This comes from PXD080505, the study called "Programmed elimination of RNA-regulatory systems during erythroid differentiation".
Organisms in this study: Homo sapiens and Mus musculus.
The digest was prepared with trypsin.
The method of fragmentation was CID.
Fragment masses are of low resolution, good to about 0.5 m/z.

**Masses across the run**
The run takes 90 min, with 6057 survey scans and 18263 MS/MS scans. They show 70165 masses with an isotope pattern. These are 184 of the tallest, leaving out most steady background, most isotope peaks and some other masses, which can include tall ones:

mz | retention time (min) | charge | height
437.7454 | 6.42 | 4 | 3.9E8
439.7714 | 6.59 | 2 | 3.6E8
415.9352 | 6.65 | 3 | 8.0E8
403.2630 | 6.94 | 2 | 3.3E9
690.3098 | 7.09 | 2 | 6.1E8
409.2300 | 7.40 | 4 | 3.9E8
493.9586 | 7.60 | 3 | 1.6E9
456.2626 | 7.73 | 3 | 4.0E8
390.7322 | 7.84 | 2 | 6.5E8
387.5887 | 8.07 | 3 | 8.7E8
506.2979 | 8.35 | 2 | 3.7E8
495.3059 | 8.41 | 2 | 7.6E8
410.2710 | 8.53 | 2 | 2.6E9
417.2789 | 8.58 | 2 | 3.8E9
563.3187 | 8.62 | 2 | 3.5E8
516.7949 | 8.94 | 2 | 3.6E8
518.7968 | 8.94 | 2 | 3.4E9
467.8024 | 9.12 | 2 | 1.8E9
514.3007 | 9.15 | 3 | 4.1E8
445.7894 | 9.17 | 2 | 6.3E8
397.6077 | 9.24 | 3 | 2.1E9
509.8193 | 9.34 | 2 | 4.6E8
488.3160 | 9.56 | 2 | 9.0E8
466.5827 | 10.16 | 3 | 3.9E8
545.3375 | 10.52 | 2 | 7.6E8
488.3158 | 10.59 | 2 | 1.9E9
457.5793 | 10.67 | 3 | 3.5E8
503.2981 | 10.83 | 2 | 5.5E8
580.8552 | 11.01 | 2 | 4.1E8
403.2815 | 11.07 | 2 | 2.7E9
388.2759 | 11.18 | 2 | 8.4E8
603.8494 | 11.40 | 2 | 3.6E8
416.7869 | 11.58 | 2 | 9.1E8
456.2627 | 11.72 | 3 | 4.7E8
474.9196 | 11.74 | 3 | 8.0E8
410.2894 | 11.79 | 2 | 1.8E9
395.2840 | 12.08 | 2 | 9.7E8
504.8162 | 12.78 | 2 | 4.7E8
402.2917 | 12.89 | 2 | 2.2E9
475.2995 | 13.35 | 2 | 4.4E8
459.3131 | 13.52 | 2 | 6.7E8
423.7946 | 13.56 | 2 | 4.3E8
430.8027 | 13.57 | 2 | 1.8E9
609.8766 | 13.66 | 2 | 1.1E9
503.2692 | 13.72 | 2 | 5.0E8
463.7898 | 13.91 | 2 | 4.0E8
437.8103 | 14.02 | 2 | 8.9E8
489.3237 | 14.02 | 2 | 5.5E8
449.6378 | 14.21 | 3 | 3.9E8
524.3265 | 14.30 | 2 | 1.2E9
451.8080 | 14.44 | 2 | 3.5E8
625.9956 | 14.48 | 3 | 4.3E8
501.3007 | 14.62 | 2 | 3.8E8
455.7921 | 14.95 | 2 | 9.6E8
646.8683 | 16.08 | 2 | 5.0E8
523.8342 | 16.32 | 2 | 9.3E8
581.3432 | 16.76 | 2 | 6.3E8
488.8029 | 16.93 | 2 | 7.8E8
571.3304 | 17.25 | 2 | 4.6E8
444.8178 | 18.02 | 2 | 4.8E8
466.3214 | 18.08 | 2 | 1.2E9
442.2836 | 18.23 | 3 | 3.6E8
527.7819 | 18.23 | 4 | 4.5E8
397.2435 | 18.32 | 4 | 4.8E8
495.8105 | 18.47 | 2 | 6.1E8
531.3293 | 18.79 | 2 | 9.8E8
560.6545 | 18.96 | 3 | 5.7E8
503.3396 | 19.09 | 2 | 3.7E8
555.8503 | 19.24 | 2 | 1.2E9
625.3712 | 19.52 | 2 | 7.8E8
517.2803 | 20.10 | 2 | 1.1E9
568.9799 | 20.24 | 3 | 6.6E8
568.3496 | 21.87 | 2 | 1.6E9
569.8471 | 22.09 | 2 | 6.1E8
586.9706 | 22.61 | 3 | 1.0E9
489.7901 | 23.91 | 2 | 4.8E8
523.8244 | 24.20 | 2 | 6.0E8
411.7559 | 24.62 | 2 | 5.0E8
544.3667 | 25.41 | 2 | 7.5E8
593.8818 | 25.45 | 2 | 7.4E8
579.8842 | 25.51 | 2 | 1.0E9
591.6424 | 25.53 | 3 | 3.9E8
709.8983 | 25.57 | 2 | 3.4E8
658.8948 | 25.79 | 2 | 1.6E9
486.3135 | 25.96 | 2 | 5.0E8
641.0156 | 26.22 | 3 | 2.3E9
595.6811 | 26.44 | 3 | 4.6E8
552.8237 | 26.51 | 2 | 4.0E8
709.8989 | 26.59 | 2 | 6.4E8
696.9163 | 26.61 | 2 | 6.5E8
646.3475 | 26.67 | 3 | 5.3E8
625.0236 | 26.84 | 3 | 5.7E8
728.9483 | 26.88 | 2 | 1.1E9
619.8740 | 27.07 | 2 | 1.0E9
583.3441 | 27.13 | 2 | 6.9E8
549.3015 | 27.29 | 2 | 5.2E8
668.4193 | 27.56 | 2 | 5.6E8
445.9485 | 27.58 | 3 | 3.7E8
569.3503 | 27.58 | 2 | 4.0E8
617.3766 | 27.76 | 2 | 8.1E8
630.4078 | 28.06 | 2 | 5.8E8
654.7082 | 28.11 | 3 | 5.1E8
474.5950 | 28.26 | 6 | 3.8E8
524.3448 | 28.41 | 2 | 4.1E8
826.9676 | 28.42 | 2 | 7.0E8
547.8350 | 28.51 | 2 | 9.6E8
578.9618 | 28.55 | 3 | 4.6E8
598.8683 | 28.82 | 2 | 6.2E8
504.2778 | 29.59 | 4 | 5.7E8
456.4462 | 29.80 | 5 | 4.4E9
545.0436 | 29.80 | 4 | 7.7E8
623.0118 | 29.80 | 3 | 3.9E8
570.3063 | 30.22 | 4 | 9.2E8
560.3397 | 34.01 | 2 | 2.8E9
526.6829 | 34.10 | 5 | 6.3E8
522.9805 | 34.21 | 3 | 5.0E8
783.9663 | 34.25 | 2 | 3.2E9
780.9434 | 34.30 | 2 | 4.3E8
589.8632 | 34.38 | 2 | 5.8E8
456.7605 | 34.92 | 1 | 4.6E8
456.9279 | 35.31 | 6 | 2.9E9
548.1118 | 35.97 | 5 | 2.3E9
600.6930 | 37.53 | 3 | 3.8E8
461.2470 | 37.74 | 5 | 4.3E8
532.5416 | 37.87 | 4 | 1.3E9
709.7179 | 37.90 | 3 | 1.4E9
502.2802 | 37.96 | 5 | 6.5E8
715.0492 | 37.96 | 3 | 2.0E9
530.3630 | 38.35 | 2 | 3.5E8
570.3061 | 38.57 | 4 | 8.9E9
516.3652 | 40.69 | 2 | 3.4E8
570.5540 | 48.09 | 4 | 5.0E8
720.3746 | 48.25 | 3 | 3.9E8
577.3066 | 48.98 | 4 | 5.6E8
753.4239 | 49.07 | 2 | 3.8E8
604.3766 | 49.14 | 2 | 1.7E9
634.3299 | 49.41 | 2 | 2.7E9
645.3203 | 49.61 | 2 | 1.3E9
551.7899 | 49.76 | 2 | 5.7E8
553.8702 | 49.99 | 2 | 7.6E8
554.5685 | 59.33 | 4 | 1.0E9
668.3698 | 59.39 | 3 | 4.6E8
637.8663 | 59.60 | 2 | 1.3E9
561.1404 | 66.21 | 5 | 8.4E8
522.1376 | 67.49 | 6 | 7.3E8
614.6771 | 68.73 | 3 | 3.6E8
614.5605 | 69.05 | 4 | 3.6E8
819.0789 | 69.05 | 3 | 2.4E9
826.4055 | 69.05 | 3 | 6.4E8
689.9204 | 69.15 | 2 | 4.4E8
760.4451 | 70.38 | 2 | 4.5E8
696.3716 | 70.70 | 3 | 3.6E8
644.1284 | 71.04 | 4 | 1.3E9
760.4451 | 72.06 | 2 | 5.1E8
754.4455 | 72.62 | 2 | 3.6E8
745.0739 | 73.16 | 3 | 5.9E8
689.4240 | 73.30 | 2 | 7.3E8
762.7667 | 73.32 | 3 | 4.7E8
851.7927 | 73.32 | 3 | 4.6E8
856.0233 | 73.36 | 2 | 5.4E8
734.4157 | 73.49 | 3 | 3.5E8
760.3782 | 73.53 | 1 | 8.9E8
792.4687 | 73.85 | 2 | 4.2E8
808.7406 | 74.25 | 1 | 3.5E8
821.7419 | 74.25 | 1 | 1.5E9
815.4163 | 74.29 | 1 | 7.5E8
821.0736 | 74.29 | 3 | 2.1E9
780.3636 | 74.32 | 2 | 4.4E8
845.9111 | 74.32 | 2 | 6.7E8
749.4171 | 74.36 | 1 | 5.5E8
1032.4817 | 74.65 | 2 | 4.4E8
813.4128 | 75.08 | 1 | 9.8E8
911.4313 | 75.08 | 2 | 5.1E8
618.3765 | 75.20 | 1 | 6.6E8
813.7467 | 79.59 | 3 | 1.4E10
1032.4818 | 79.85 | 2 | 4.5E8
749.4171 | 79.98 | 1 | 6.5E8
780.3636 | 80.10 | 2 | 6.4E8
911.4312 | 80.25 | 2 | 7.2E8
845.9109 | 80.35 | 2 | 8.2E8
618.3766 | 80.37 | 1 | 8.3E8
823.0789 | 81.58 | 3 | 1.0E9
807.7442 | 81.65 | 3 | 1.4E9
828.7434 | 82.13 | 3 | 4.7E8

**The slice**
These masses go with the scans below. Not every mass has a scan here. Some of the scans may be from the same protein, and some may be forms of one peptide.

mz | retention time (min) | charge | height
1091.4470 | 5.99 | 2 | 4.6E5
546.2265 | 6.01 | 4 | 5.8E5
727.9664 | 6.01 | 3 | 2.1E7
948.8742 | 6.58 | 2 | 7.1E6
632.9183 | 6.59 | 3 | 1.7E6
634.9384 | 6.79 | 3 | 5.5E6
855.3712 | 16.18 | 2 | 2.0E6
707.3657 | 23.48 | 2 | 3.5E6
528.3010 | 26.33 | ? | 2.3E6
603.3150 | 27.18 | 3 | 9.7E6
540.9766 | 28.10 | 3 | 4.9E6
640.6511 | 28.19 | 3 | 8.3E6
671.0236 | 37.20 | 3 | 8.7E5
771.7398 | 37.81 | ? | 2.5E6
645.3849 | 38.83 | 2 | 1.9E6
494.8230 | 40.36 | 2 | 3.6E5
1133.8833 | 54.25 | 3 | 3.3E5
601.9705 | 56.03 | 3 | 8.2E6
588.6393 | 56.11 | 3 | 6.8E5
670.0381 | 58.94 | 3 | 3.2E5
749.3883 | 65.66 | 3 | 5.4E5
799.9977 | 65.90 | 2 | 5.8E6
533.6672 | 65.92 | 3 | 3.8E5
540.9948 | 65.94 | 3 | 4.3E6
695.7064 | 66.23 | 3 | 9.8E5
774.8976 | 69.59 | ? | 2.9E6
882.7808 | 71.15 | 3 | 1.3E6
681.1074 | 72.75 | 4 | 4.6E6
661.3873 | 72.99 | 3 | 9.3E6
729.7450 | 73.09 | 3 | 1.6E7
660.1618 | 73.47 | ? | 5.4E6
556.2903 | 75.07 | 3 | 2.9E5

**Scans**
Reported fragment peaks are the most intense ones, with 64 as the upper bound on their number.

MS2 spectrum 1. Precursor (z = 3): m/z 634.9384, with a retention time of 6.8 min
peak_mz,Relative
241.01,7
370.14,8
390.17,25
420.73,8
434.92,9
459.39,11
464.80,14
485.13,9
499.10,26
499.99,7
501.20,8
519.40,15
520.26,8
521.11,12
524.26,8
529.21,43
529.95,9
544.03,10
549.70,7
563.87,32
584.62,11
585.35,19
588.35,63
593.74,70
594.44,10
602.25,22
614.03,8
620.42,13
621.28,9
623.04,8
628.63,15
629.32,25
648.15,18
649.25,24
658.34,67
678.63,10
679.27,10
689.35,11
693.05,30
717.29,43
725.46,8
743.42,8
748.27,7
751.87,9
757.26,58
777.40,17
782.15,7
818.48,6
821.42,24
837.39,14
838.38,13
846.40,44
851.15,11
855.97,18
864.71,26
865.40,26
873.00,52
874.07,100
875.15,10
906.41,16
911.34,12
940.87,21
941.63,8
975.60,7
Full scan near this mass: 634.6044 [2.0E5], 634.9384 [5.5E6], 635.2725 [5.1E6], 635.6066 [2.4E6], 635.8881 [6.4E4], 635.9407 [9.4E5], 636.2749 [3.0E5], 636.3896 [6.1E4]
Possible sequences:
1) (+229.16)-AGTEEEEEEEEQSR with a sodium ion in place of a proton (+21.982 Da); the site is not settled 0.90
Protein: Proteasome assembly chaperone 1 (Psmg1, Q9JK23)
What each peak is:
| m/z | ion |
|---|---|
| 390.17 | y3 |
| 648.15 | y5 |
| 777.40 | y6 |
| 906.41 | y7 |
| 529.21 | y8^2 |
| 593.74 | y9^2 |
| 658.34 | y10^2 |
| 459.39 | b3 |
| 588.35 | b4 |
| 717.29 | b5 |
| 846.40 | b6 |
| 563.87 | b8^2 |
| 693.05 | b10^2 |
| 757.26 | b11^2 |
| 821.42 | b12^2 |
| 501.20 | y4-18 |
| 748.27 | b11-18^2 |
| 855.97 | b13-18^2 |
| 689.35 | a5 |
| 818.48 | a6 |

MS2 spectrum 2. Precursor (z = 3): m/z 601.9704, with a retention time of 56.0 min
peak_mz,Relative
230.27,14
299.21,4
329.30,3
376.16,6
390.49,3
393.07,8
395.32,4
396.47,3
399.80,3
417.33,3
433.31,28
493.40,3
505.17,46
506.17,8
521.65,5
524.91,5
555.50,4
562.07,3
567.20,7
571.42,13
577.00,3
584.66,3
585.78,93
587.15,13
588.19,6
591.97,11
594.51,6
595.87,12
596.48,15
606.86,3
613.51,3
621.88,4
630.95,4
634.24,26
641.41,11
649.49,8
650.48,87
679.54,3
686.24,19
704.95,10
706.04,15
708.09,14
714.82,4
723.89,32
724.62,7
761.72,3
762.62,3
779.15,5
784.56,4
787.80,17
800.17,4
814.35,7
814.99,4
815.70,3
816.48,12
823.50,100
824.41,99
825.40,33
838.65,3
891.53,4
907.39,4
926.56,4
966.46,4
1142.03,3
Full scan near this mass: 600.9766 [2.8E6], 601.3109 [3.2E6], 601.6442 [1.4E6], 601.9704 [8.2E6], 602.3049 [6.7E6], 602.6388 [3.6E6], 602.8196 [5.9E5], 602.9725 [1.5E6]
Possible sequences:
1) (+229.16)-C(+57.02)DEWSIISEGK(+229.16) with a sodium ion in place of a proton (+21.982 Da); the site is not settled 0.90
Protein: Serotransferrin (Tf, Q921I1)
What each peak is:
| m/z | ion |
|---|---|
| 376.16 | y1 |
| 433.31 | y2 |
| 784.56 | y5 |
| 585.78 | y8^2 |
| 650.48 | y9^2 |
| 708.09 | y10^2 |
| 505.17 | b2 |
| 634.24 | b3 |
| 907.39 | b5 |
| 686.24 | b9^2 |
| 714.82 | b10^2 |
| 641.41 | y9-18^2 |
| 706.04 | b10-18^2 |
| 595.87 | prec-18^3 |
| 506.17 | b2 iso1 |

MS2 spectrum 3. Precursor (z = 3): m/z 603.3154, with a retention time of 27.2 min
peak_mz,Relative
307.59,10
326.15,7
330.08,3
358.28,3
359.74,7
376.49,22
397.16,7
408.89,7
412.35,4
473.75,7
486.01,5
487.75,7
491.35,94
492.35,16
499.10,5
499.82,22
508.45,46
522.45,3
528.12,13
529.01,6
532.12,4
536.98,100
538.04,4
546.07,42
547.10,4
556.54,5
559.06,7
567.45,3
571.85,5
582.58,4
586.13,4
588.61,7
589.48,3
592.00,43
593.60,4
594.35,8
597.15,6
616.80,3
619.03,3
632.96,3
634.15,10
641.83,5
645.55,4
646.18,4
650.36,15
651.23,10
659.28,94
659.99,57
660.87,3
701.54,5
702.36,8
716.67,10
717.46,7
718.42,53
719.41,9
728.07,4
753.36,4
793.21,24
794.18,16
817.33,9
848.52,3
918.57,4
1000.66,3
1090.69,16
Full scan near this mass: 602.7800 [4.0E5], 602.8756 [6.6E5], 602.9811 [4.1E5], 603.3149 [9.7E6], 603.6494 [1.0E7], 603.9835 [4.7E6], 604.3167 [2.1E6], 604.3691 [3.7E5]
Possible sequences:
1) RNQSFC(+57.02)PTVNLDK(+229.16) 0.99
Protein: Large ribosomal subunit protein uL15 (Rpl27a, P14115)
What each peak is:
| m/z | ion |
|---|---|
| 376.49 | y1 |
| 491.35 | y2 |
| 718.42 | y4 |
| 817.33 | y5 |
| 918.57 | y6 |
| 508.45 | y7^2 |
| 793.21 | b6 |
| 397.16 | b6^2 |
| 1090.69 | b9 |
| 546.07 | b9^2 |
| 659.28 | b11^2 |
| 716.67 | b12^2 |
| 358.28 | y1-18 |
| 536.98 | b9-18^2 |
| 650.36 | b11-18^2 |
| 492.35 | y2 iso1 |
| 719.41 | y4 iso1 |
| 794.18 | b6 iso1 |

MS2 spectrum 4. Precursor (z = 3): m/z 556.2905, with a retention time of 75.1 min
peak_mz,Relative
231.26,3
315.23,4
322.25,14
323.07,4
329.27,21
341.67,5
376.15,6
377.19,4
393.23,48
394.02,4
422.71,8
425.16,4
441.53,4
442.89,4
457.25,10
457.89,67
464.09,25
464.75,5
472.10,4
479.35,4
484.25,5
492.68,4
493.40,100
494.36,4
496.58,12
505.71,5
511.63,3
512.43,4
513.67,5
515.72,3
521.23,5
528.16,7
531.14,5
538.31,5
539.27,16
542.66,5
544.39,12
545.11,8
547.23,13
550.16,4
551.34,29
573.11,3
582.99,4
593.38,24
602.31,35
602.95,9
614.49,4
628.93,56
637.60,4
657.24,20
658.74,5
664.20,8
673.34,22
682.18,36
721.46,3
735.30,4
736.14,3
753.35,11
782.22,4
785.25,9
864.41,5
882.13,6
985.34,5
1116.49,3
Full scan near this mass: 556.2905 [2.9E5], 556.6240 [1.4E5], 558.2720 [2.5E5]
Possible sequences:
1) (+229.16)-QWLQEAMSAAFR 0.99
Protein: Hsp70-binding protein 1 (Hspbp1, Q99P31)
What each peak is:
| m/z | ion |
|---|---|
| 322.25 | y2 |
| 393.23 | y3 |
| 464.09 | y4 |
| 551.34 | y5 |
| 682.18 | y6 |
| 341.67 | y6^2 |
| 753.35 | y7 |
| 505.71 | y9^2 |
| 544.39 | b2 |
| 657.24 | b3 |
| 329.27 | b3^2 |
| 785.25 | b4 |
| 457.89 | b5^2 |
| 493.40 | b6^2 |
| 1116.49 | b7 |
| 602.31 | b8^2 |
| 673.34 | b10^2 |
| 376.15 | y3-17 |
| 593.38 | b8-18^2 |
| 628.93 | b9-18^2 |

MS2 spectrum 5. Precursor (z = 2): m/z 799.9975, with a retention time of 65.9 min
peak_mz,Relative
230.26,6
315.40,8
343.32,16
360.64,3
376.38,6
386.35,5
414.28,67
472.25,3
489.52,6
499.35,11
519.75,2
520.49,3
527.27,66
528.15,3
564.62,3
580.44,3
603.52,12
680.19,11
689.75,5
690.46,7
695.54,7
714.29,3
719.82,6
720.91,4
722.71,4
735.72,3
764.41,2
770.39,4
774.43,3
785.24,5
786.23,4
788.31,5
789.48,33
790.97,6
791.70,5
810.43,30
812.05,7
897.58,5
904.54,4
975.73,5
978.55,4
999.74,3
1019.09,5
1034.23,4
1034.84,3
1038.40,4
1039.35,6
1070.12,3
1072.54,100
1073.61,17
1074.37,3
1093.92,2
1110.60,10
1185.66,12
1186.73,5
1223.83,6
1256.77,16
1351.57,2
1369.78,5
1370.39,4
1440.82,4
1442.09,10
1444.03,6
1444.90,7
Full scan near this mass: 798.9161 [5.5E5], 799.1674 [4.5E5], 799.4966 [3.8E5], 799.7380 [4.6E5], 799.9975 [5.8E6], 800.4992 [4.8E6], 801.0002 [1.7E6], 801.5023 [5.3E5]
Possible sequences:
1) (+229.16)-LALPADSVNIK(+229.16) 0.99
Protein: Cullin-5 (Cul5, Q9D5V5)
What each peak is:
| m/z | ion |
|---|---|
| 376.38 | y1 |
| 489.52 | y2 |
| 603.52 | y3 |
| 789.48 | y5 |
| 904.54 | y6 |
| 975.73 | y7 |
| 1072.54 | y8 |
| 1185.66 | y9 |
| 1256.77 | y10 |
| 343.32 | b1 |
| 414.28 | b2 |
| 527.27 | b3 |
| 695.54 | b5 |
| 810.43 | b6 |
| 897.58 | b7 |
| 1110.60 | b9 |
| 1223.83 | b10 |
| 472.25 | y2-17 |
| 978.55 | b8-18 |
| 315.40 | a1 |
| 499.35 | a3 |
| 790.97 | prec-18^2 |
| 528.15 | b3 iso1 |
| 1073.61 | y8 iso1 |
| 1186.73 | y9 iso1 |

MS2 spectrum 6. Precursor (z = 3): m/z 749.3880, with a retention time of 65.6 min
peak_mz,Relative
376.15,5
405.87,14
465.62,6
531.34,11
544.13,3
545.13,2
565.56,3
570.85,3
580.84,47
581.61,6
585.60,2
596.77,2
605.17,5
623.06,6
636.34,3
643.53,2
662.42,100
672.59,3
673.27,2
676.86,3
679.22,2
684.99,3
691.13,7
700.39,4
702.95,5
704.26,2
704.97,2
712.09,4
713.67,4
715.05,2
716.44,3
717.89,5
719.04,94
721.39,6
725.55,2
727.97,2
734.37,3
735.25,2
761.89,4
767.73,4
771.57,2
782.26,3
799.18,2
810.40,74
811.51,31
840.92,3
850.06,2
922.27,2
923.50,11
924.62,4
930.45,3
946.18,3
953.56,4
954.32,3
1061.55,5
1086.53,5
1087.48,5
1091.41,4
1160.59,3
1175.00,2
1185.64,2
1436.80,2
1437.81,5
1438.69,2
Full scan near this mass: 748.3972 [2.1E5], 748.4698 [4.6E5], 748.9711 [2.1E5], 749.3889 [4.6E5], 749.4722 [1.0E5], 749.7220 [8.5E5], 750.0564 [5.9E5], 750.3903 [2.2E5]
Possible sequences:
1) (+229.16)-EC(+57.02)SQPVMVYIPPQAELR 0.90
Protein: Acetyl-CoA carboxylase 1 (Acaca, Q5SWU9)
What each peak is:
| m/z | ion |
|---|---|
| 810.40 | y7 |
| 405.87 | y7^2 |
| 923.50 | y8 |
| 1086.53 | y9 |
| 1185.64 | y10 |
| 734.37 | b4 |
| 930.45 | b6 |
| 1061.55 | b7 |
| 531.34 | b7^2 |
| 1160.59 | b8 |
| 580.84 | b8^2 |
| 662.42 | b9^2 |
| 1436.80 | b10 |
| 719.04 | b10^2 |
| 811.51 | y7 iso1 |
| 924.62 | y8 iso1 |

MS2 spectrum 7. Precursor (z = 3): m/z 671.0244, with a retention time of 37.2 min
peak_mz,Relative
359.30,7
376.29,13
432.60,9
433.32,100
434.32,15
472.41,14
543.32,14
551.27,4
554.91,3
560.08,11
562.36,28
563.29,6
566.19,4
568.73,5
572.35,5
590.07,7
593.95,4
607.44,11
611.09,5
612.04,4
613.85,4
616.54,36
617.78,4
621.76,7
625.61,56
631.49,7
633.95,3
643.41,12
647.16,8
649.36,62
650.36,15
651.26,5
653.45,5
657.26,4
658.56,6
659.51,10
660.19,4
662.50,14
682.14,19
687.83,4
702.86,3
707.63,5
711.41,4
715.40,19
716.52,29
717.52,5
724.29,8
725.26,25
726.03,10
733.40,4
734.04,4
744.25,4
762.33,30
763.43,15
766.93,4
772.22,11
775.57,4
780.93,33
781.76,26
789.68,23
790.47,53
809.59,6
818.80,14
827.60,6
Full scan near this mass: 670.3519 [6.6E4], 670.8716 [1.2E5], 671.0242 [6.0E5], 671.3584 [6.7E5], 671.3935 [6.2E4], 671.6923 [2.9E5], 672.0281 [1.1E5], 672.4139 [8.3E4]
Possible sequences:
1) TK(+229.16)C(+57.02)DEWSIISEGK(+229.16) 0.99
Protein: Serotransferrin (Tf, Q921I1)
What each peak is:
| m/z | ion |
|---|---|
| 376.29 | y1 |
| 433.32 | y2 |
| 562.36 | y3 |
| 649.36 | y4 |
| 762.33 | y5 |
| 568.73 | b7^2 |
| 625.61 | b8^2 |
| 682.14 | b9^2 |
| 725.26 | b10^2 |
| 616.54 | b8-18^2 |
| 716.52 | b10-18^2 |
| 780.93 | b11-18^2 |
| 434.32 | y2 iso1 |
| 563.29 | y3 iso1 |
| 650.36 | y4 iso1 |
| 763.43 | y5 iso1 |

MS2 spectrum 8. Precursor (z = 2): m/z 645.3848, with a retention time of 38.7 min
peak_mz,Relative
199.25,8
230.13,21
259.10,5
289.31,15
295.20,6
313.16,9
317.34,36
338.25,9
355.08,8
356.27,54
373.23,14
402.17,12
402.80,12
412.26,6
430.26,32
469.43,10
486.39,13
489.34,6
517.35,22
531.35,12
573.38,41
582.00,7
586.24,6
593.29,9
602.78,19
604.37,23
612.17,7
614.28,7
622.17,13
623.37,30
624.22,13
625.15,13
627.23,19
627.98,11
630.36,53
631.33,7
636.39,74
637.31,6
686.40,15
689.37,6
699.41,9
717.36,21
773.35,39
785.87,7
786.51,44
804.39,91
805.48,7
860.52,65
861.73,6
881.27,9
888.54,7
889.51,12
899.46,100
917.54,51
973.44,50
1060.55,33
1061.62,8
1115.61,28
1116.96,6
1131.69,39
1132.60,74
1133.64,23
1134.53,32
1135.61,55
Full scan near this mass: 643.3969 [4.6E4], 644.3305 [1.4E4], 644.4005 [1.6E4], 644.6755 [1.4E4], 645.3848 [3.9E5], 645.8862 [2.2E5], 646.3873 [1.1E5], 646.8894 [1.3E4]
Possible sequences:
1) (+229.16)-SLSSLSLPTR 0.99
Protein: Atypical chemokine receptor 1 (Ackr1, A0A0R4J0J4)
What each peak is:
| m/z | ion |
|---|---|
| 373.23 | y3 |
| 486.39 | y4 |
| 573.38 | y5 |
| 686.40 | y6 |
| 773.35 | y7 |
| 860.52 | y8 |
| 973.44 | y9 |
| 317.34 | b1 |
| 430.26 | b2 |
| 517.35 | b3 |
| 604.37 | b4 |
| 717.36 | b5 |
| 804.39 | b6 |
| 917.54 | b7 |
| 1115.61 | b9 |
| 259.10 | y2-17 |
| 412.26 | b2-18 |
| 586.24 | b4-18 |
| 699.41 | b5-18 |
| 786.51 | b6-18 |
| 899.46 | b7-18 |
| 289.31 | a1 |
| 402.17 | a2 |
| 489.34 | a3 |
| 689.37 | a5 |
| 889.51 | a7 |
| 636.39 | prec-18^2 |
| 805.48 | b6 iso1 |

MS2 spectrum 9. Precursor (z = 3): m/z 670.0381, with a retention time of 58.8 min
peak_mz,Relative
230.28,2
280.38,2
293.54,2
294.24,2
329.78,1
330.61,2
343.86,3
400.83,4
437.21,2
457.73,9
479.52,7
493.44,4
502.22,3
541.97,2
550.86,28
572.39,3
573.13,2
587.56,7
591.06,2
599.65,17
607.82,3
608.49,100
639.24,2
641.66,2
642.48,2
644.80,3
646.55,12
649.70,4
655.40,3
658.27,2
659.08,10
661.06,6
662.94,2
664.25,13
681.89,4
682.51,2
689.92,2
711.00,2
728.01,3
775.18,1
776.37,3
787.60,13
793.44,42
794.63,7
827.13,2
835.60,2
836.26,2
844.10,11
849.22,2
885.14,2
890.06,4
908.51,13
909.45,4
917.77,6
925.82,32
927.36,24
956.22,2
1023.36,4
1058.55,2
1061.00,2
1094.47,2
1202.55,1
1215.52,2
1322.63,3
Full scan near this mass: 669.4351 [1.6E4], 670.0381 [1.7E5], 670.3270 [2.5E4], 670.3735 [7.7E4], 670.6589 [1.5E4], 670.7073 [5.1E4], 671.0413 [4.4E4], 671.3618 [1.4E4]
Possible sequences:
1) (+229.16)-K(+229.16)VNNADDFPNLFR 0.99
Protein: Acetyl-CoA carboxylase 1 (Acaca, Q5SWU9)
What each peak is:
| m/z | ion |
|---|---|
| 646.55 | y5 |
| 793.44 | y6 |
| 908.51 | y7 |
| 1023.36 | y8 |
| 1094.47 | y9 |
| 1322.63 | y11 |
| 587.56 | b1 |
| 294.24 | b1^2 |
| 343.86 | b2^2 |
| 400.83 | b3^2 |
| 457.73 | b4^2 |
| 493.44 | b5^2 |
| 550.86 | b6^2 |
| 608.49 | b7^2 |
| 681.89 | b8^2 |
| 787.60 | b10^2 |
| 844.10 | b11^2 |
| 917.77 | b12^2 |
| 599.65 | b7-18^2 |
| 664.25 | prec-18^3 |
| 794.63 | y6 iso1 |
| 909.45 | y7 iso1 |

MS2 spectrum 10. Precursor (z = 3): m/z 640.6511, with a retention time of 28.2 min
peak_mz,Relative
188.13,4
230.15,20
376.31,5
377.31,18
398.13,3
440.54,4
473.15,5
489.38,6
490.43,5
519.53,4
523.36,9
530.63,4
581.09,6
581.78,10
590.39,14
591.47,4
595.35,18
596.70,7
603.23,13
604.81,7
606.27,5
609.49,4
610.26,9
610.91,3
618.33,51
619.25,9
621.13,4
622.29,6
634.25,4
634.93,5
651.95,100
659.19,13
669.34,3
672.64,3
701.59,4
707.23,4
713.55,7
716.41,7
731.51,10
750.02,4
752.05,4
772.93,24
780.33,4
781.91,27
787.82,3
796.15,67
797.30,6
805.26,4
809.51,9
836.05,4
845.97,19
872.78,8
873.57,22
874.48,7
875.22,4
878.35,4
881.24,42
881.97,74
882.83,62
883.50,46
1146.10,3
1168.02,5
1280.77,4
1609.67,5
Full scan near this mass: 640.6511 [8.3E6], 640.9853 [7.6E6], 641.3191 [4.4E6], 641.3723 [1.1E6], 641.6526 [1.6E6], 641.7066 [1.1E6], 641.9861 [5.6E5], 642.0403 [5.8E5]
Possible sequences:
1) (+229.16)-VC(+57.02)EPC(+57.02)YEQLNK(+229.16) plus a sodium ion in place of a proton (+21.982 Da), site not determined 0.90
Protein: Hepatocyte growth factor-regulated tyrosine kinase substrate (Hgs, Q99LI8)
What each peak is:
| m/z | ion |
|---|---|
| 376.31 | y1 |
| 731.51 | y4 |
| 523.36 | y6^2 |
| 651.95 | y8^2 |
| 796.15 | y10^2 |
| 489.38 | b2 |
| 618.33 | b3 |
| 595.35 | b7^2 |
| 659.19 | b8^2 |
| 772.93 | b10^2 |
| 713.55 | y4-18 |
| 590.39 | a3 |
| 603.23 | y3 or y7^2 |
| 634.93 | prec-18^3 |
| 619.25 | b3 iso1 |

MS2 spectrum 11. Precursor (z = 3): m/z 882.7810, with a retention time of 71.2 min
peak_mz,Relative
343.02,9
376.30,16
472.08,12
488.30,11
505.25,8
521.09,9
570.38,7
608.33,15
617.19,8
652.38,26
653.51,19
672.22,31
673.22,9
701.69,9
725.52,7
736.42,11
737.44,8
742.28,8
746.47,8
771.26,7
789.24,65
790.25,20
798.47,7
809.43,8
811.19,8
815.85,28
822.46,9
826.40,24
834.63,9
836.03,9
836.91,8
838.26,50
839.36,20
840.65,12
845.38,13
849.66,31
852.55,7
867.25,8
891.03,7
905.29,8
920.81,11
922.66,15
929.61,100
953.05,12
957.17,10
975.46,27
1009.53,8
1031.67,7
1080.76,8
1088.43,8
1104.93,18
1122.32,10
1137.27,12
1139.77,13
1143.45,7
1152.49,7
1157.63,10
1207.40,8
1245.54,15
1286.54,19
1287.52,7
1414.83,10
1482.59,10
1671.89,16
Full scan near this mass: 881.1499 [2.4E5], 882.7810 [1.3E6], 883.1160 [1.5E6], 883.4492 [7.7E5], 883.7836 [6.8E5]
Possible sequences:
1) (+229.16)-IEAMDPATVEQQEHWFEK(+229.16) 0.99
Protein: OTU domain-containing protein 5 (Otud5, Q3U2S4)
What each peak is:
| m/z | ion |
|---|---|
| 376.30 | y1 |
| 505.25 | y2 |
| 652.38 | y3 |
| 838.26 | y4 |
| 975.46 | y5 |
| 845.38 | y11^2 |
| 929.61 | y13^2 |
| 1088.43 | y16^2 |
| 1152.49 | y17^2 |
| 343.02 | b1 |
| 472.08 | b2 |
| 789.24 | b5 |
| 1157.63 | b9 |
| 1286.54 | b10 |
| 1414.83 | b11 |
| 1671.89 | b13 |
| 905.29 | b14^2 |
| 736.42 | y9-18^2 |
| 1143.45 | y17-18^2 |
| 771.26 | b5-18 |
| 570.38 | b9-18^2 |
| 488.30 | y5^2 or y2-17 |
| 790.25 | b5 iso1 |
| 839.36 | y4 iso1 |
| 1287.52 | b10 iso1 |

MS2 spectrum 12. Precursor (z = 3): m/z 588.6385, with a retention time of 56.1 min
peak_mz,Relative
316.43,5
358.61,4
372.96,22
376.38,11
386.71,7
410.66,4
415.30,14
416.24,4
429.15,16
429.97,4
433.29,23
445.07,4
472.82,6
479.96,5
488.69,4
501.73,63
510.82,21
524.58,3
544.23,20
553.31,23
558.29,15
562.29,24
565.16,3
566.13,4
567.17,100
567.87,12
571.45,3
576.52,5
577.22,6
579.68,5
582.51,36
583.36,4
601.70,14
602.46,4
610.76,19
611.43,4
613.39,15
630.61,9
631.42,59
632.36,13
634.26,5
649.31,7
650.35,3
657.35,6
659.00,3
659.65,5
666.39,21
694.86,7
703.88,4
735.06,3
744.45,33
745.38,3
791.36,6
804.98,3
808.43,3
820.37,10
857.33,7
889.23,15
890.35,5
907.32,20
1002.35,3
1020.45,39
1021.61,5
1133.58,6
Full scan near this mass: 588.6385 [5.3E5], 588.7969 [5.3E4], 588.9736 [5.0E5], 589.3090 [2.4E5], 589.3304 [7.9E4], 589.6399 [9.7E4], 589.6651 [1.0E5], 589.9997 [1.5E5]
Relative to scan 2, this peptide measures about 40.00 Da lighter. Recurring here: scan 2's b3, b5, y1 and y2. Moved by the same mass, divided by the ion's charge: scan 2's b9^2 to 666.39, b10^2 to 694.86, y5 to 744.45, y9^2 to 630.61.
Possible sequences:
1) (+229.16)-C(+57.02)DEWSIIS(-18.01)EGK(+229.16) 0.75
2) (+229.16)-C(+57.02)DEWSIISE(-18.01)GK(+229.16) 0.10
The fragments leave the site open.
Protein: Serotransferrin (Tf, Q921I1)
What each peak is, assuming the first:
| m/z | ion |
|---|---|
| 376.38 | y1 |
| 433.29 | y2 |
| 562.29 | y3 |
| 631.42 | y4 |
| 744.45 | y5 |
| 372.96 | y5^2 |
| 429.15 | y6^2 |
| 472.82 | y7^2 |
| 630.61 | y9^2 |
| 634.26 | b3 |
| 820.37 | b4 |
| 907.32 | b5 |
| 1020.45 | b6 |
| 510.82 | b6^2 |
| 1133.58 | b7 |
| 567.17 | b7^2 |
| 601.70 | b8^2 |
| 666.39 | b9^2 |
| 694.86 | b10^2 |
| 415.30 | y2-18 |
| 544.23 | y3-18 |
| 613.39 | y4-18 |
| 501.73 | b6-18^2 |
| 558.29 | b7-18^2 |
| 657.35 | b9-18^2 |
| 582.51 | prec-18^3 |
| 632.36 | y4 iso1 |
| 745.38 | y5 iso1 |
| 1021.61 | b6 iso1 |

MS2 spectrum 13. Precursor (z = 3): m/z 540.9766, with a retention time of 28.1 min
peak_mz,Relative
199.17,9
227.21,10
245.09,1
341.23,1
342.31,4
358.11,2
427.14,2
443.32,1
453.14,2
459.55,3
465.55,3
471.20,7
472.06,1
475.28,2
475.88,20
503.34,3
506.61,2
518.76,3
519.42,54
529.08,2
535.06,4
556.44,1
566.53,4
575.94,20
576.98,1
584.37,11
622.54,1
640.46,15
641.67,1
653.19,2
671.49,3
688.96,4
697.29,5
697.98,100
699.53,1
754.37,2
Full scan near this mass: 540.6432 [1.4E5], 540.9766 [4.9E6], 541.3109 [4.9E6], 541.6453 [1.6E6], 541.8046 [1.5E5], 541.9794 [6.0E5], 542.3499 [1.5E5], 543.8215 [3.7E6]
Possible sequences:
1) LLDELSPATAPHK(+229.16) 0.99
Protein: Ferrochelatase, mitochondrial (Fech, P22315)
What each peak is:
| m/z | ion |
|---|---|
| 475.88 | y7^2 |
| 519.42 | y8^2 |
| 575.94 | y9^2 |
| 640.46 | y10^2 |
| 697.98 | y11^2 |
| 754.37 | y12^2 |
| 227.21 | b2 |
| 342.31 | b3 |
| 471.20 | b4 |
| 584.37 | b5 |
| 671.49 | b6 |
| 688.96 | y11-18^2 |
| 199.17 | a2 |
| 535.06 | prec-18^3 |
| 472.06 | b4 iso1 |

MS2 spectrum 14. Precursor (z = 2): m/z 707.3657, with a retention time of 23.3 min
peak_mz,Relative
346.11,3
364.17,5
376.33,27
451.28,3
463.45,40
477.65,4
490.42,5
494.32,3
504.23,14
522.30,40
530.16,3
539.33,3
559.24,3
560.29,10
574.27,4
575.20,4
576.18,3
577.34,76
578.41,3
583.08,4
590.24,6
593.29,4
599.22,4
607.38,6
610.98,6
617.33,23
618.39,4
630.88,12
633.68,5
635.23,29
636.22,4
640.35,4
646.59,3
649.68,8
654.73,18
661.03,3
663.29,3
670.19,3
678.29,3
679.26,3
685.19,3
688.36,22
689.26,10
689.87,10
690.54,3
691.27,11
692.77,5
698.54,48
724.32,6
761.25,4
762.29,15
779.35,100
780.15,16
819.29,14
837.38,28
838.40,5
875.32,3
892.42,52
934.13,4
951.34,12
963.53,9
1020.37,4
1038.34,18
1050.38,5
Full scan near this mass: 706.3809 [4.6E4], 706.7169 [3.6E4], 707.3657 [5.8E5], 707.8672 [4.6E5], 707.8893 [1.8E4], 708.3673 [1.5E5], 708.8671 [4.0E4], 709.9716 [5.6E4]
Possible sequences:
1) FTDSAIAMNSK(+229.16) 0.99
Protein: Ataxin-2-like protein (Atxn2l, Q7TQH0)
What each peak is:
| m/z | ion |
|---|---|
| 376.33 | y1 |
| 463.45 | y2 |
| 577.34 | y3 |
| 779.35 | y5 |
| 892.42 | y6 |
| 963.53 | y7 |
| 364.17 | b3 |
| 451.28 | b4 |
| 522.30 | b5 |
| 635.23 | b6 |
| 837.38 | b8 |
| 951.34 | b9 |
| 1038.34 | b10 |
| 559.24 | y3-18 |
| 560.29 | y3-17 |
| 691.27 | y4-17 |
| 762.29 | y5-17 |
| 346.11 | b3-18 |
| 504.23 | b5-18 |
| 617.33 | b6-18 |
| 688.36 | b7-18 |
| 819.29 | b8-18 |
| 1020.37 | b10-18 |
| 698.54 | prec-18^2 |
| 578.41 | y3 iso1 |
| 618.39 | b6-18 iso1 |
| 636.22 | b6 iso1 |
| 689.26 | b7-18 iso1 |
| 780.15 | y5 iso1 |
| 838.40 | b8 iso1 |

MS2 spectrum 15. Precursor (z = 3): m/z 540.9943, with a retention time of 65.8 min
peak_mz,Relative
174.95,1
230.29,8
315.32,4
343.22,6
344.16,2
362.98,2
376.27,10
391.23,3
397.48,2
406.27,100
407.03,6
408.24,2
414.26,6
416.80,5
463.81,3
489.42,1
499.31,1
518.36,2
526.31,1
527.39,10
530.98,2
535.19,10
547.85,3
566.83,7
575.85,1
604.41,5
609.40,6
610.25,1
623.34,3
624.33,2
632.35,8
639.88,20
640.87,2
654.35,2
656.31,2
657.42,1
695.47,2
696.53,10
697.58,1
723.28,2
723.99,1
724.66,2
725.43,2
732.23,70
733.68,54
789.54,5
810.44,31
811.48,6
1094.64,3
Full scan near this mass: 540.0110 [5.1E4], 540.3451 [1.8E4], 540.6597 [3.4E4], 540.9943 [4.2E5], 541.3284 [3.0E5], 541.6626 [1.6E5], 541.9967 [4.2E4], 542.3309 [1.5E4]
Possible sequences: not identified

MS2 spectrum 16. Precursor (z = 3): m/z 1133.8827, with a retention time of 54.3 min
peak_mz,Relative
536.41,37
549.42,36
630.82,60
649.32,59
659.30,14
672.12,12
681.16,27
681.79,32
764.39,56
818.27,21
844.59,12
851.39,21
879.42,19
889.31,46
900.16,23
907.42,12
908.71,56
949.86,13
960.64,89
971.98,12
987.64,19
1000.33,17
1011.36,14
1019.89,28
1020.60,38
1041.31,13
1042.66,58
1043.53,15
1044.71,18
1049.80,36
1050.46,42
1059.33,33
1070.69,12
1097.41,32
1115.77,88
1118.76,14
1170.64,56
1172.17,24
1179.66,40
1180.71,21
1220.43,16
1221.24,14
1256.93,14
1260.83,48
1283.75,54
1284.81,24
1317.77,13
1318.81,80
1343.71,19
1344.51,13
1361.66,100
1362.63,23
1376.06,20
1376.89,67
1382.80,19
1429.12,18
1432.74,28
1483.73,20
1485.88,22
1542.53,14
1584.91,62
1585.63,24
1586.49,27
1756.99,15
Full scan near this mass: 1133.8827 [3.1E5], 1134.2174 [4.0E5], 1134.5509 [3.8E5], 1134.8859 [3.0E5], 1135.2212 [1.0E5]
Possible sequences:
1) (+229.16)-SLNNC(+57.02)AAHYTPNAGDTTVLQYDDIC(+57.02)K(+229.16) 0.99
Protein: Methionine aminopeptidase 2 (Metap2, O08663)
What each peak is:
| m/z | ion |
|---|---|
| 536.41 | y2 |
| 649.32 | y3 |
| 764.39 | y4 |
| 879.42 | y5 |
| 1042.66 | y6 |
| 1170.64 | y7 |
| 1283.75 | y8 |
| 1382.80 | y9 |
| 1483.73 | y10 |
| 1584.91 | y11 |
| 1756.99 | y13 |
| 1019.89 | y16^2 |
| 1070.69 | y17^2 |
| 1429.12 | y23^2 |
| 1485.88 | y24^2 |
| 1542.53 | y25^2 |
| 889.31 | b6 |
| 960.64 | b7 |
| 1097.41 | b8 |
| 549.42 | b8^2 |
| 1260.83 | b9 |
| 630.82 | b9^2 |
| 1361.66 | b10 |
| 681.79 | b10^2 |
| 851.39 | b14^2 |
| 908.71 | b15^2 |
| 1059.33 | b18^2 |
| 1115.77 | b19^2 |
| 1179.66 | b20^2 |
| 1318.81 | b22^2 |
| 1376.06 | b23^2 |
| 1432.74 | b24^2 |
| 1343.71 | b10-18 |
| 1043.53 | y6 iso1 |
| 1284.81 | y8 iso1 |
| 1362.63 | b10 iso1 |

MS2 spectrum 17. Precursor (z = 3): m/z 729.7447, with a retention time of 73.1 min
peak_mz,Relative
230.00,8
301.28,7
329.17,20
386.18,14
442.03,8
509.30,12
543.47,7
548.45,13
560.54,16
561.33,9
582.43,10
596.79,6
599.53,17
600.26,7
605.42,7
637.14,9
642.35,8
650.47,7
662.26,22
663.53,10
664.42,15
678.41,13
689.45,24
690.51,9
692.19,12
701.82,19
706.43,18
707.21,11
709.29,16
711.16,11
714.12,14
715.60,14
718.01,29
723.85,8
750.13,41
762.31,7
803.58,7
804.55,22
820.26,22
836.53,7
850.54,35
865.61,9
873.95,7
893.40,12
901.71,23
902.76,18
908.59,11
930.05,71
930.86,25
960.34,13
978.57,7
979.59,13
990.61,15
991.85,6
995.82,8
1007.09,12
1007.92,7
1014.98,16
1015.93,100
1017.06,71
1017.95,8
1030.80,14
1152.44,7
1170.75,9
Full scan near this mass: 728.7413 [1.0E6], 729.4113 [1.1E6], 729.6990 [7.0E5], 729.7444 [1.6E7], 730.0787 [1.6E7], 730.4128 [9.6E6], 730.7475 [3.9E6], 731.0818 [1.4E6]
Possible sequences:
1) (+229.16)-VGPVPWLGPQTDEAIK(+229.16), carrying a sodium ion in place of a proton (+21.982 Da) at an undetermined site 0.90
Protein: Ferrochelatase, mitochondrial (Fech, P22315)
What each peak is:
| m/z | ion |
|---|---|
| 560.54 | y3 |
| 689.45 | y4 |
| 1152.44 | y8 |
| 605.42 | y9^2 |
| 803.58 | y12^2 |
| 901.71 | y14^2 |
| 930.05 | y15^2 |
| 329.17 | b1 |
| 386.18 | b2 |
| 582.43 | b4 |
| 865.61 | b6 |
| 978.57 | b7 |
| 750.13 | b12^2 |
| 543.47 | y3-17 |
| 509.30 | b8-18^2 |
| 301.28 | a1 |
| 723.85 | prec-18^3 |
| 690.51 | y4 iso1 |

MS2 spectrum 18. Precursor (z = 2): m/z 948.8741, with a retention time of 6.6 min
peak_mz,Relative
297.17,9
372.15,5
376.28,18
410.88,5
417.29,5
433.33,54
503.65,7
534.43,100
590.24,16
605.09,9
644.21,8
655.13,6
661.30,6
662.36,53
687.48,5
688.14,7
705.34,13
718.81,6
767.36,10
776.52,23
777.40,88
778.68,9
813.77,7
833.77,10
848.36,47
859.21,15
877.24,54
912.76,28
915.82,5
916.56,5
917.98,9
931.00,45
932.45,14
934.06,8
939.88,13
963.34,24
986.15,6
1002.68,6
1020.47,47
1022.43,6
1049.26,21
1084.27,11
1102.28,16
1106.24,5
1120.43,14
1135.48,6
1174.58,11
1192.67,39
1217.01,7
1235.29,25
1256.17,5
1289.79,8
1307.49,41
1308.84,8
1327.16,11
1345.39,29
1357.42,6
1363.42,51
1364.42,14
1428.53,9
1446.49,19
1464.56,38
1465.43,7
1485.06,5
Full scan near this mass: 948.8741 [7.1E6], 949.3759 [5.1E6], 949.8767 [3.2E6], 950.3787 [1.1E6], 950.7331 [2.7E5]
Possible sequences:
1) DDDDEDGDGDADGATGK(+229.16) 0.99
Protein: Methionine aminopeptidase 2 (Metap2, O08663)
What each peak is:
| m/z | ion |
|---|---|
| 376.28 | y1 |
| 433.33 | y2 |
| 534.43 | y3 |
| 662.36 | y5 |
| 777.40 | y6 |
| 848.36 | y7 |
| 963.34 | y8 |
| 1020.47 | y9 |
| 1135.48 | y10 |
| 1192.67 | y11 |
| 1307.49 | y12 |
| 718.81 | y13^2 |
| 776.52 | y14^2 |
| 833.77 | y15^2 |
| 590.24 | b5 |
| 705.34 | b6 |
| 877.24 | b8 |
| 1049.26 | b10 |
| 1120.43 | b11 |
| 1235.29 | b12 |
| 1363.42 | b14 |
| 1464.56 | b15 |
| 1174.58 | y11-18 |
| 767.36 | y14-18^2 |
| 688.14 | b6-17 |
| 859.21 | b8-18 |
| 1102.28 | b11-18 |
| 1345.39 | b14-18 |
| 1446.49 | b15-18 |
| 939.88 | prec-18^2 |
| 1364.42 | b14 iso1 |
| 1465.43 | b15 iso1 |

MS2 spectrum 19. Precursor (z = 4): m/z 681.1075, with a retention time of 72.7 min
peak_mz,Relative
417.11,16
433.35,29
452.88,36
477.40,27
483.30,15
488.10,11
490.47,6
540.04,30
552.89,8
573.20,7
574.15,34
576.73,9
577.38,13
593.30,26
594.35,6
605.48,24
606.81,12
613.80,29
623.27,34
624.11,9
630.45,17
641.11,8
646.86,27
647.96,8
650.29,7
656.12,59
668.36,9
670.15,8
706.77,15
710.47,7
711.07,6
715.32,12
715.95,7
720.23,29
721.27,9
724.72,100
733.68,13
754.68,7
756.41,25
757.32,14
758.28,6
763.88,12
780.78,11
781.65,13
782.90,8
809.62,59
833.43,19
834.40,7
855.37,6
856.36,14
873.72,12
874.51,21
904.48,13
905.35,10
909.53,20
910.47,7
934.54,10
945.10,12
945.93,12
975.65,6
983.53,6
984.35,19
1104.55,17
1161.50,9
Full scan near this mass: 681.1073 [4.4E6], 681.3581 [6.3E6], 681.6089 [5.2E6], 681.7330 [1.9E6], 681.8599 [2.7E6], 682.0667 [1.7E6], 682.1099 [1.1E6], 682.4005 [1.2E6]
Possible sequences: no peptide assigned

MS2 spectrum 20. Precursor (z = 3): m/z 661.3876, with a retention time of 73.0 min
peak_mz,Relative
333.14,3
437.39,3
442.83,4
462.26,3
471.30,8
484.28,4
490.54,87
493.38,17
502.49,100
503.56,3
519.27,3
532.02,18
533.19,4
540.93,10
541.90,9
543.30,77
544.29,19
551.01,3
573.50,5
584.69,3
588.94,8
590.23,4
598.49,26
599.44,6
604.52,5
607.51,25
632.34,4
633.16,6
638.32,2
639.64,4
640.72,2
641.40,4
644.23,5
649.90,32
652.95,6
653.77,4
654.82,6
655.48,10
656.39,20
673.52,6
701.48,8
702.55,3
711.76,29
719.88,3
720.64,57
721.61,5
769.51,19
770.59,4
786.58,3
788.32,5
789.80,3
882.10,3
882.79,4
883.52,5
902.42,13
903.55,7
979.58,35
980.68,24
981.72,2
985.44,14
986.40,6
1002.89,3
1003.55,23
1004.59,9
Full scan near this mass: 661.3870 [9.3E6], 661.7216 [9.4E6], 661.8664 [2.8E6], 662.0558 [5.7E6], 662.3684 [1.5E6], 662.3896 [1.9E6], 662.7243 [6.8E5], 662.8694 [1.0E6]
Possible sequences:
1) (+229.16)-LTEQSNTPLLLPLSAR 0.99
Protein: Isoform ZAKbeta of Mitogen-activated protein kinase kinase kinase 20 (Map3k20, Q9ESL4-2)
What each peak is:
| m/z | ion |
|---|---|
| 333.14 | y3 |
| 543.30 | y5 |
| 656.39 | y6 |
| 769.51 | y7 |
| 979.58 | y9 |
| 490.54 | y9^2 |
| 540.93 | y10^2 |
| 641.40 | y12^2 |
| 701.48 | b4 |
| 788.32 | b5 |
| 902.42 | b6 |
| 1003.55 | b7 |
| 502.49 | b7^2 |
| 607.51 | b9^2 |
| 720.64 | b11^2 |
| 532.02 | y10-18^2 |
| 985.44 | b7-18 |
| 544.29 | y5 iso1 |
| 702.55 | b4 iso1 |
| 770.59 | y7 iso1 |
| 903.55 | b6 iso1 |
| 980.68 | y9 iso1 |
| 986.40 | b7-18 iso1 |
| 1004.59 | b7 iso1 |

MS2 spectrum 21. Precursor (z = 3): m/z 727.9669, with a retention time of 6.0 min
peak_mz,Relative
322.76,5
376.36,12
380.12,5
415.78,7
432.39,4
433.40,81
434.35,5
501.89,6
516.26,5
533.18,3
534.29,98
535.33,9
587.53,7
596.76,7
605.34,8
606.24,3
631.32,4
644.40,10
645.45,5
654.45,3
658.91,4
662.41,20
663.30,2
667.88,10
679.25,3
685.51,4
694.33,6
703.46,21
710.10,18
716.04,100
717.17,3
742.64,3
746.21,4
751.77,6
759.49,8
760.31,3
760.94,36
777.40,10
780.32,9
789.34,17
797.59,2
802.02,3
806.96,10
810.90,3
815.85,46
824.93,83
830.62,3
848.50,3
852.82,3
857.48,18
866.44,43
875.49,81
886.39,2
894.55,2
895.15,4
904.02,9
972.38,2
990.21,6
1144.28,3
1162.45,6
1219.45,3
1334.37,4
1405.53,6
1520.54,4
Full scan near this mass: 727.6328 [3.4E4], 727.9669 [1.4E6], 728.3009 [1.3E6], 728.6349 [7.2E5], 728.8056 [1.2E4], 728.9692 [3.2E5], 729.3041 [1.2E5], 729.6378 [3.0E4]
Against scan 18, this peptide measures about 285.15 Da heavier. Shared peaks include scan 18's y1, y2, y3, y5, y6 and y7. Moved by the same mass: scan 18's b6 to 990.21 (b8 here), b8 to 1162.45 (b10 here), b10 to 1334.37 (b12 here), b11 to 1405.53 (b13 here), b12 to 1520.54 (b14 here).
Possible sequences:
1) ERDDDDEDGDGDADGATGK(+229.16) 0.99
Protein: Methionine aminopeptidase 2 (Metap2, O08663)
What each peak is:
| m/z | ion |
|---|---|
| 376.36 | y1 |
| 433.40 | y2 |
| 534.29 | y3 |
| 605.34 | y4 |
| 662.41 | y5 |
| 777.40 | y6 |
| 848.50 | y7 |
| 596.76 | y11^2 |
| 654.45 | y12^2 |
| 631.32 | b5 |
| 746.21 | b6 |
| 990.21 | b8 |
| 1162.45 | b10 |
| 1219.45 | b11 |
| 1334.37 | b12 |
| 667.88 | b12^2 |
| 1405.53 | b13 |
| 703.46 | b13^2 |
| 1520.54 | b14 |
| 760.94 | b14^2 |
| 789.34 | b15^2 |
| 824.93 | b16^2 |
| 904.02 | b18^2 |
| 644.40 | y5-18 |
| 759.49 | y6-18 |
| 710.10 | y13-18^2 |
| 857.48 | b7-18 |
| 972.38 | b8-18 |
| 780.32 | b15-18^2 |
| 815.85 | b16-18^2 |
| 866.44 | b17-18^2 |
| 875.49 | b17^2 or b7 |
| 434.35 | y2 iso1 |
| 535.33 | y3 iso1 |
| 606.24 | y4 iso1 |
| 645.45 | y5-18 iso1 |
| 663.30 | y5 iso1 |
| 760.31 | y6-18 iso1 |

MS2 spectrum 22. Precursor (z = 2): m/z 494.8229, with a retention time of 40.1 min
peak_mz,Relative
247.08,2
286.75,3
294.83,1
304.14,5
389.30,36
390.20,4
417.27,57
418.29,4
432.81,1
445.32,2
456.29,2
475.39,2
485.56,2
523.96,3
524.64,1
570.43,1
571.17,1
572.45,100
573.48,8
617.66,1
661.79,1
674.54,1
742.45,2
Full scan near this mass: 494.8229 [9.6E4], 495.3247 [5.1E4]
Possible sequences:
1) VFGIPVK(+229.16) 0.98
Protein: Terminal uridylyltransferase 7 (Tut7, Q5BLK4)
What each peak is:
| m/z | ion |
|---|---|
| 572.45 | y3 |
| 742.45 | y5 |
| 445.32 | y6^2 |
| 304.14 | b3 |
| 417.27 | b4 |
| 418.29 | b4 iso1 |
| 573.48 | y3 iso1 |

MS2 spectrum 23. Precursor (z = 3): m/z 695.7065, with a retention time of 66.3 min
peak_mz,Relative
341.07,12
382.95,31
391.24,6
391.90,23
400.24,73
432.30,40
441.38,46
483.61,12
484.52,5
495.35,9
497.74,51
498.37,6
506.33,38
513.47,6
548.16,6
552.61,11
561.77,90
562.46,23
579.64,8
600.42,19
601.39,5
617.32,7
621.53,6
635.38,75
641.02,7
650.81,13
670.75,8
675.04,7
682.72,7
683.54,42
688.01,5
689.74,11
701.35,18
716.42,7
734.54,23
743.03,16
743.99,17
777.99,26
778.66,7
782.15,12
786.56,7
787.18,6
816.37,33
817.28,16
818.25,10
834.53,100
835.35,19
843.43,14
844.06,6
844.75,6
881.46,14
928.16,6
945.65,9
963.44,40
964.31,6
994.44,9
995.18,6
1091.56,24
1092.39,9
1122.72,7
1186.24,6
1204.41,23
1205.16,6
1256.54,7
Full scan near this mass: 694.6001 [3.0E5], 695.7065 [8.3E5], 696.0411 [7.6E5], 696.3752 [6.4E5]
Possible sequences:
1) (+229.16)-QHWTVLQFDTSLPAGR 0.99
Protein: Rab9 effector protein with kelch motifs (Rabepk, Q8VCH5)
What each peak is:
| m/z | ion |
|---|---|
| 400.24 | y4 |
| 600.42 | y6 |
| 701.35 | y7 |
| 816.37 | y8 |
| 963.44 | y9 |
| 1091.56 | y10 |
| 495.35 | b2 |
| 341.07 | b3^2 |
| 391.90 | b4^2 |
| 881.46 | b5 |
| 441.38 | b5^2 |
| 994.44 | b6 |
| 497.74 | b6^2 |
| 1122.72 | b7 |
| 561.77 | b7^2 |
| 635.38 | b8^2 |
| 843.43 | b12^2 |
| 734.54 | b10-18^2 |
| 777.99 | b11-18^2 |
| 834.53 | b12-18^2 |
| 689.74 | prec-18^3 |
| 601.39 | y6 iso1 |
| 817.28 | y8 iso1 |
| 964.31 | y9 iso1 |
| 1092.39 | y10 iso1 |

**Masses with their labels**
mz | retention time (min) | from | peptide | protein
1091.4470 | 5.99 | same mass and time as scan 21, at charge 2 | ERDDDDEDGDGDADGATGK(+229.16) | Metap2
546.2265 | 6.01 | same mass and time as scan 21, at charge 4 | ERDDDDEDGDGDADGATGK(+229.16) | Metap2
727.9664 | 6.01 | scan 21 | ERDDDDEDGDGDADGATGK(+229.16) | Metap2
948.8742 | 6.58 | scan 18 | DDDDEDGDGDADGATGK(+229.16) | Metap2
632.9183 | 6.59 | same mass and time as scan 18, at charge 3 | DDDDEDGDGDADGATGK(+229.16) | Metap2
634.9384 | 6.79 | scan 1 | (+229.16)-AGTEEEEEEEEQSR with a sodium ion in place of a proton (+21.982 Da) (unlocalised) | Psmg1
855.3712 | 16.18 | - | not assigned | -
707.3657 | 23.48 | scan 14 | FTDSAIAMNSK(+229.16) | Atxn2l
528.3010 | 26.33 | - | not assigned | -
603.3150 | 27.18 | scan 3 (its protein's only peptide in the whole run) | RNQSFC(+57.02)PTVNLDK(+229.16) | Rpl27a (rests on one peptide)
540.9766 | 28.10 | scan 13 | LLDELSPATAPHK(+229.16) | Fech
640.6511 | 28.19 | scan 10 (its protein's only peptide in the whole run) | (+229.16)-VC(+57.02)EPC(+57.02)YEQLNK(+229.16) plus a sodium ion in place of a proton (+21.982 Da), site not determined | Hgs (rests on one peptide)
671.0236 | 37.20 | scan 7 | TK(+229.16)C(+57.02)DEWSIISEGK(+229.16) | Tf
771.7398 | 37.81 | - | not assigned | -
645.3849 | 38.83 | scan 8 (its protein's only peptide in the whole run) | (+229.16)-SLSSLSLPTR | Ackr1 (rests on one peptide)
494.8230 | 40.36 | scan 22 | VFGIPVK(+229.16) | Tut7
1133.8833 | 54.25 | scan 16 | (+229.16)-SLNNC(+57.02)AAHYTPNAGDTTVLQYDDIC(+57.02)K(+229.16) | Metap2
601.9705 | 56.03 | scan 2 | (+229.16)-C(+57.02)DEWSIISEGK(+229.16) + a sodium ion in place of a proton (+21.982 Da) (site open) | Tf
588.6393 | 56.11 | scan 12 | (+229.16)-C(+57.02)DEWSIIS(-18.01)EGK(+229.16) (site uncertain) | Tf
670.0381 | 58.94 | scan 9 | (+229.16)-K(+229.16)VNNADDFPNLFR | Acaca
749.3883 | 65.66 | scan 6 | (+229.16)-EC(+57.02)SQPVMVYIPPQAELR | Acaca
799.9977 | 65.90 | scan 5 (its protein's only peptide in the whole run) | (+229.16)-LALPADSVNIK(+229.16) | Cul5 (rests on one peptide)
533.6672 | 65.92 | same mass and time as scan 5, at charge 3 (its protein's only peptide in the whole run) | (+229.16)-LALPADSVNIK(+229.16) | Cul5 (rests on one peptide)
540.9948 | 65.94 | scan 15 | not assigned | -
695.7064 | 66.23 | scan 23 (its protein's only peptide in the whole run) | (+229.16)-QHWTVLQFDTSLPAGR | Rabepk (rests on one peptide)
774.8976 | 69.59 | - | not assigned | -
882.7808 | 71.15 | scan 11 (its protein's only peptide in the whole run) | (+229.16)-IEAMDPATVEQQEHWFEK(+229.16) | Otud5 (rests on one peptide)
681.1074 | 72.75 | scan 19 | not assigned | -
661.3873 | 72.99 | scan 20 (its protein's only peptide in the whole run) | (+229.16)-LTEQSNTPLLLPLSAR | Map3k20 (rests on one peptide)
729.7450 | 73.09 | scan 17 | (+229.16)-VGPVPWLGPQTDEAIK(+229.16) and a sodium ion in place of a proton (+21.982 Da), position not fixed by the fragments | Fech
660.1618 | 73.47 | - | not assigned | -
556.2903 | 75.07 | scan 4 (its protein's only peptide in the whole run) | (+229.16)-QWLQEAMSAAFR | Hspbp1 (rests on one peptide)

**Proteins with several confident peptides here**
- Scans 2, 7 and 12: 2 peptides of Serotransferrin (Tf, Q921I1). These scans cover residues 371-383 of its 697 residues.
- Scans 6 and 9: 2 peptides of Acetyl-CoA carboxylase 1 (Acaca, Q5SWU9). These scans cover residues 322-334 and 2072-2088 of its 2345 residues.
- Scans 13 and 17: 2 peptides of Ferrochelatase, mitochondrial (Fech, P22315). These scans cover residues 145-157 and 304-319 of its 422 residues.
- Scans 16, 18 and 21: 3 peptides of Methionine aminopeptidase 2 (Metap2, O08663). These scans cover residues 80-98 and 224-249 of its 478 residues.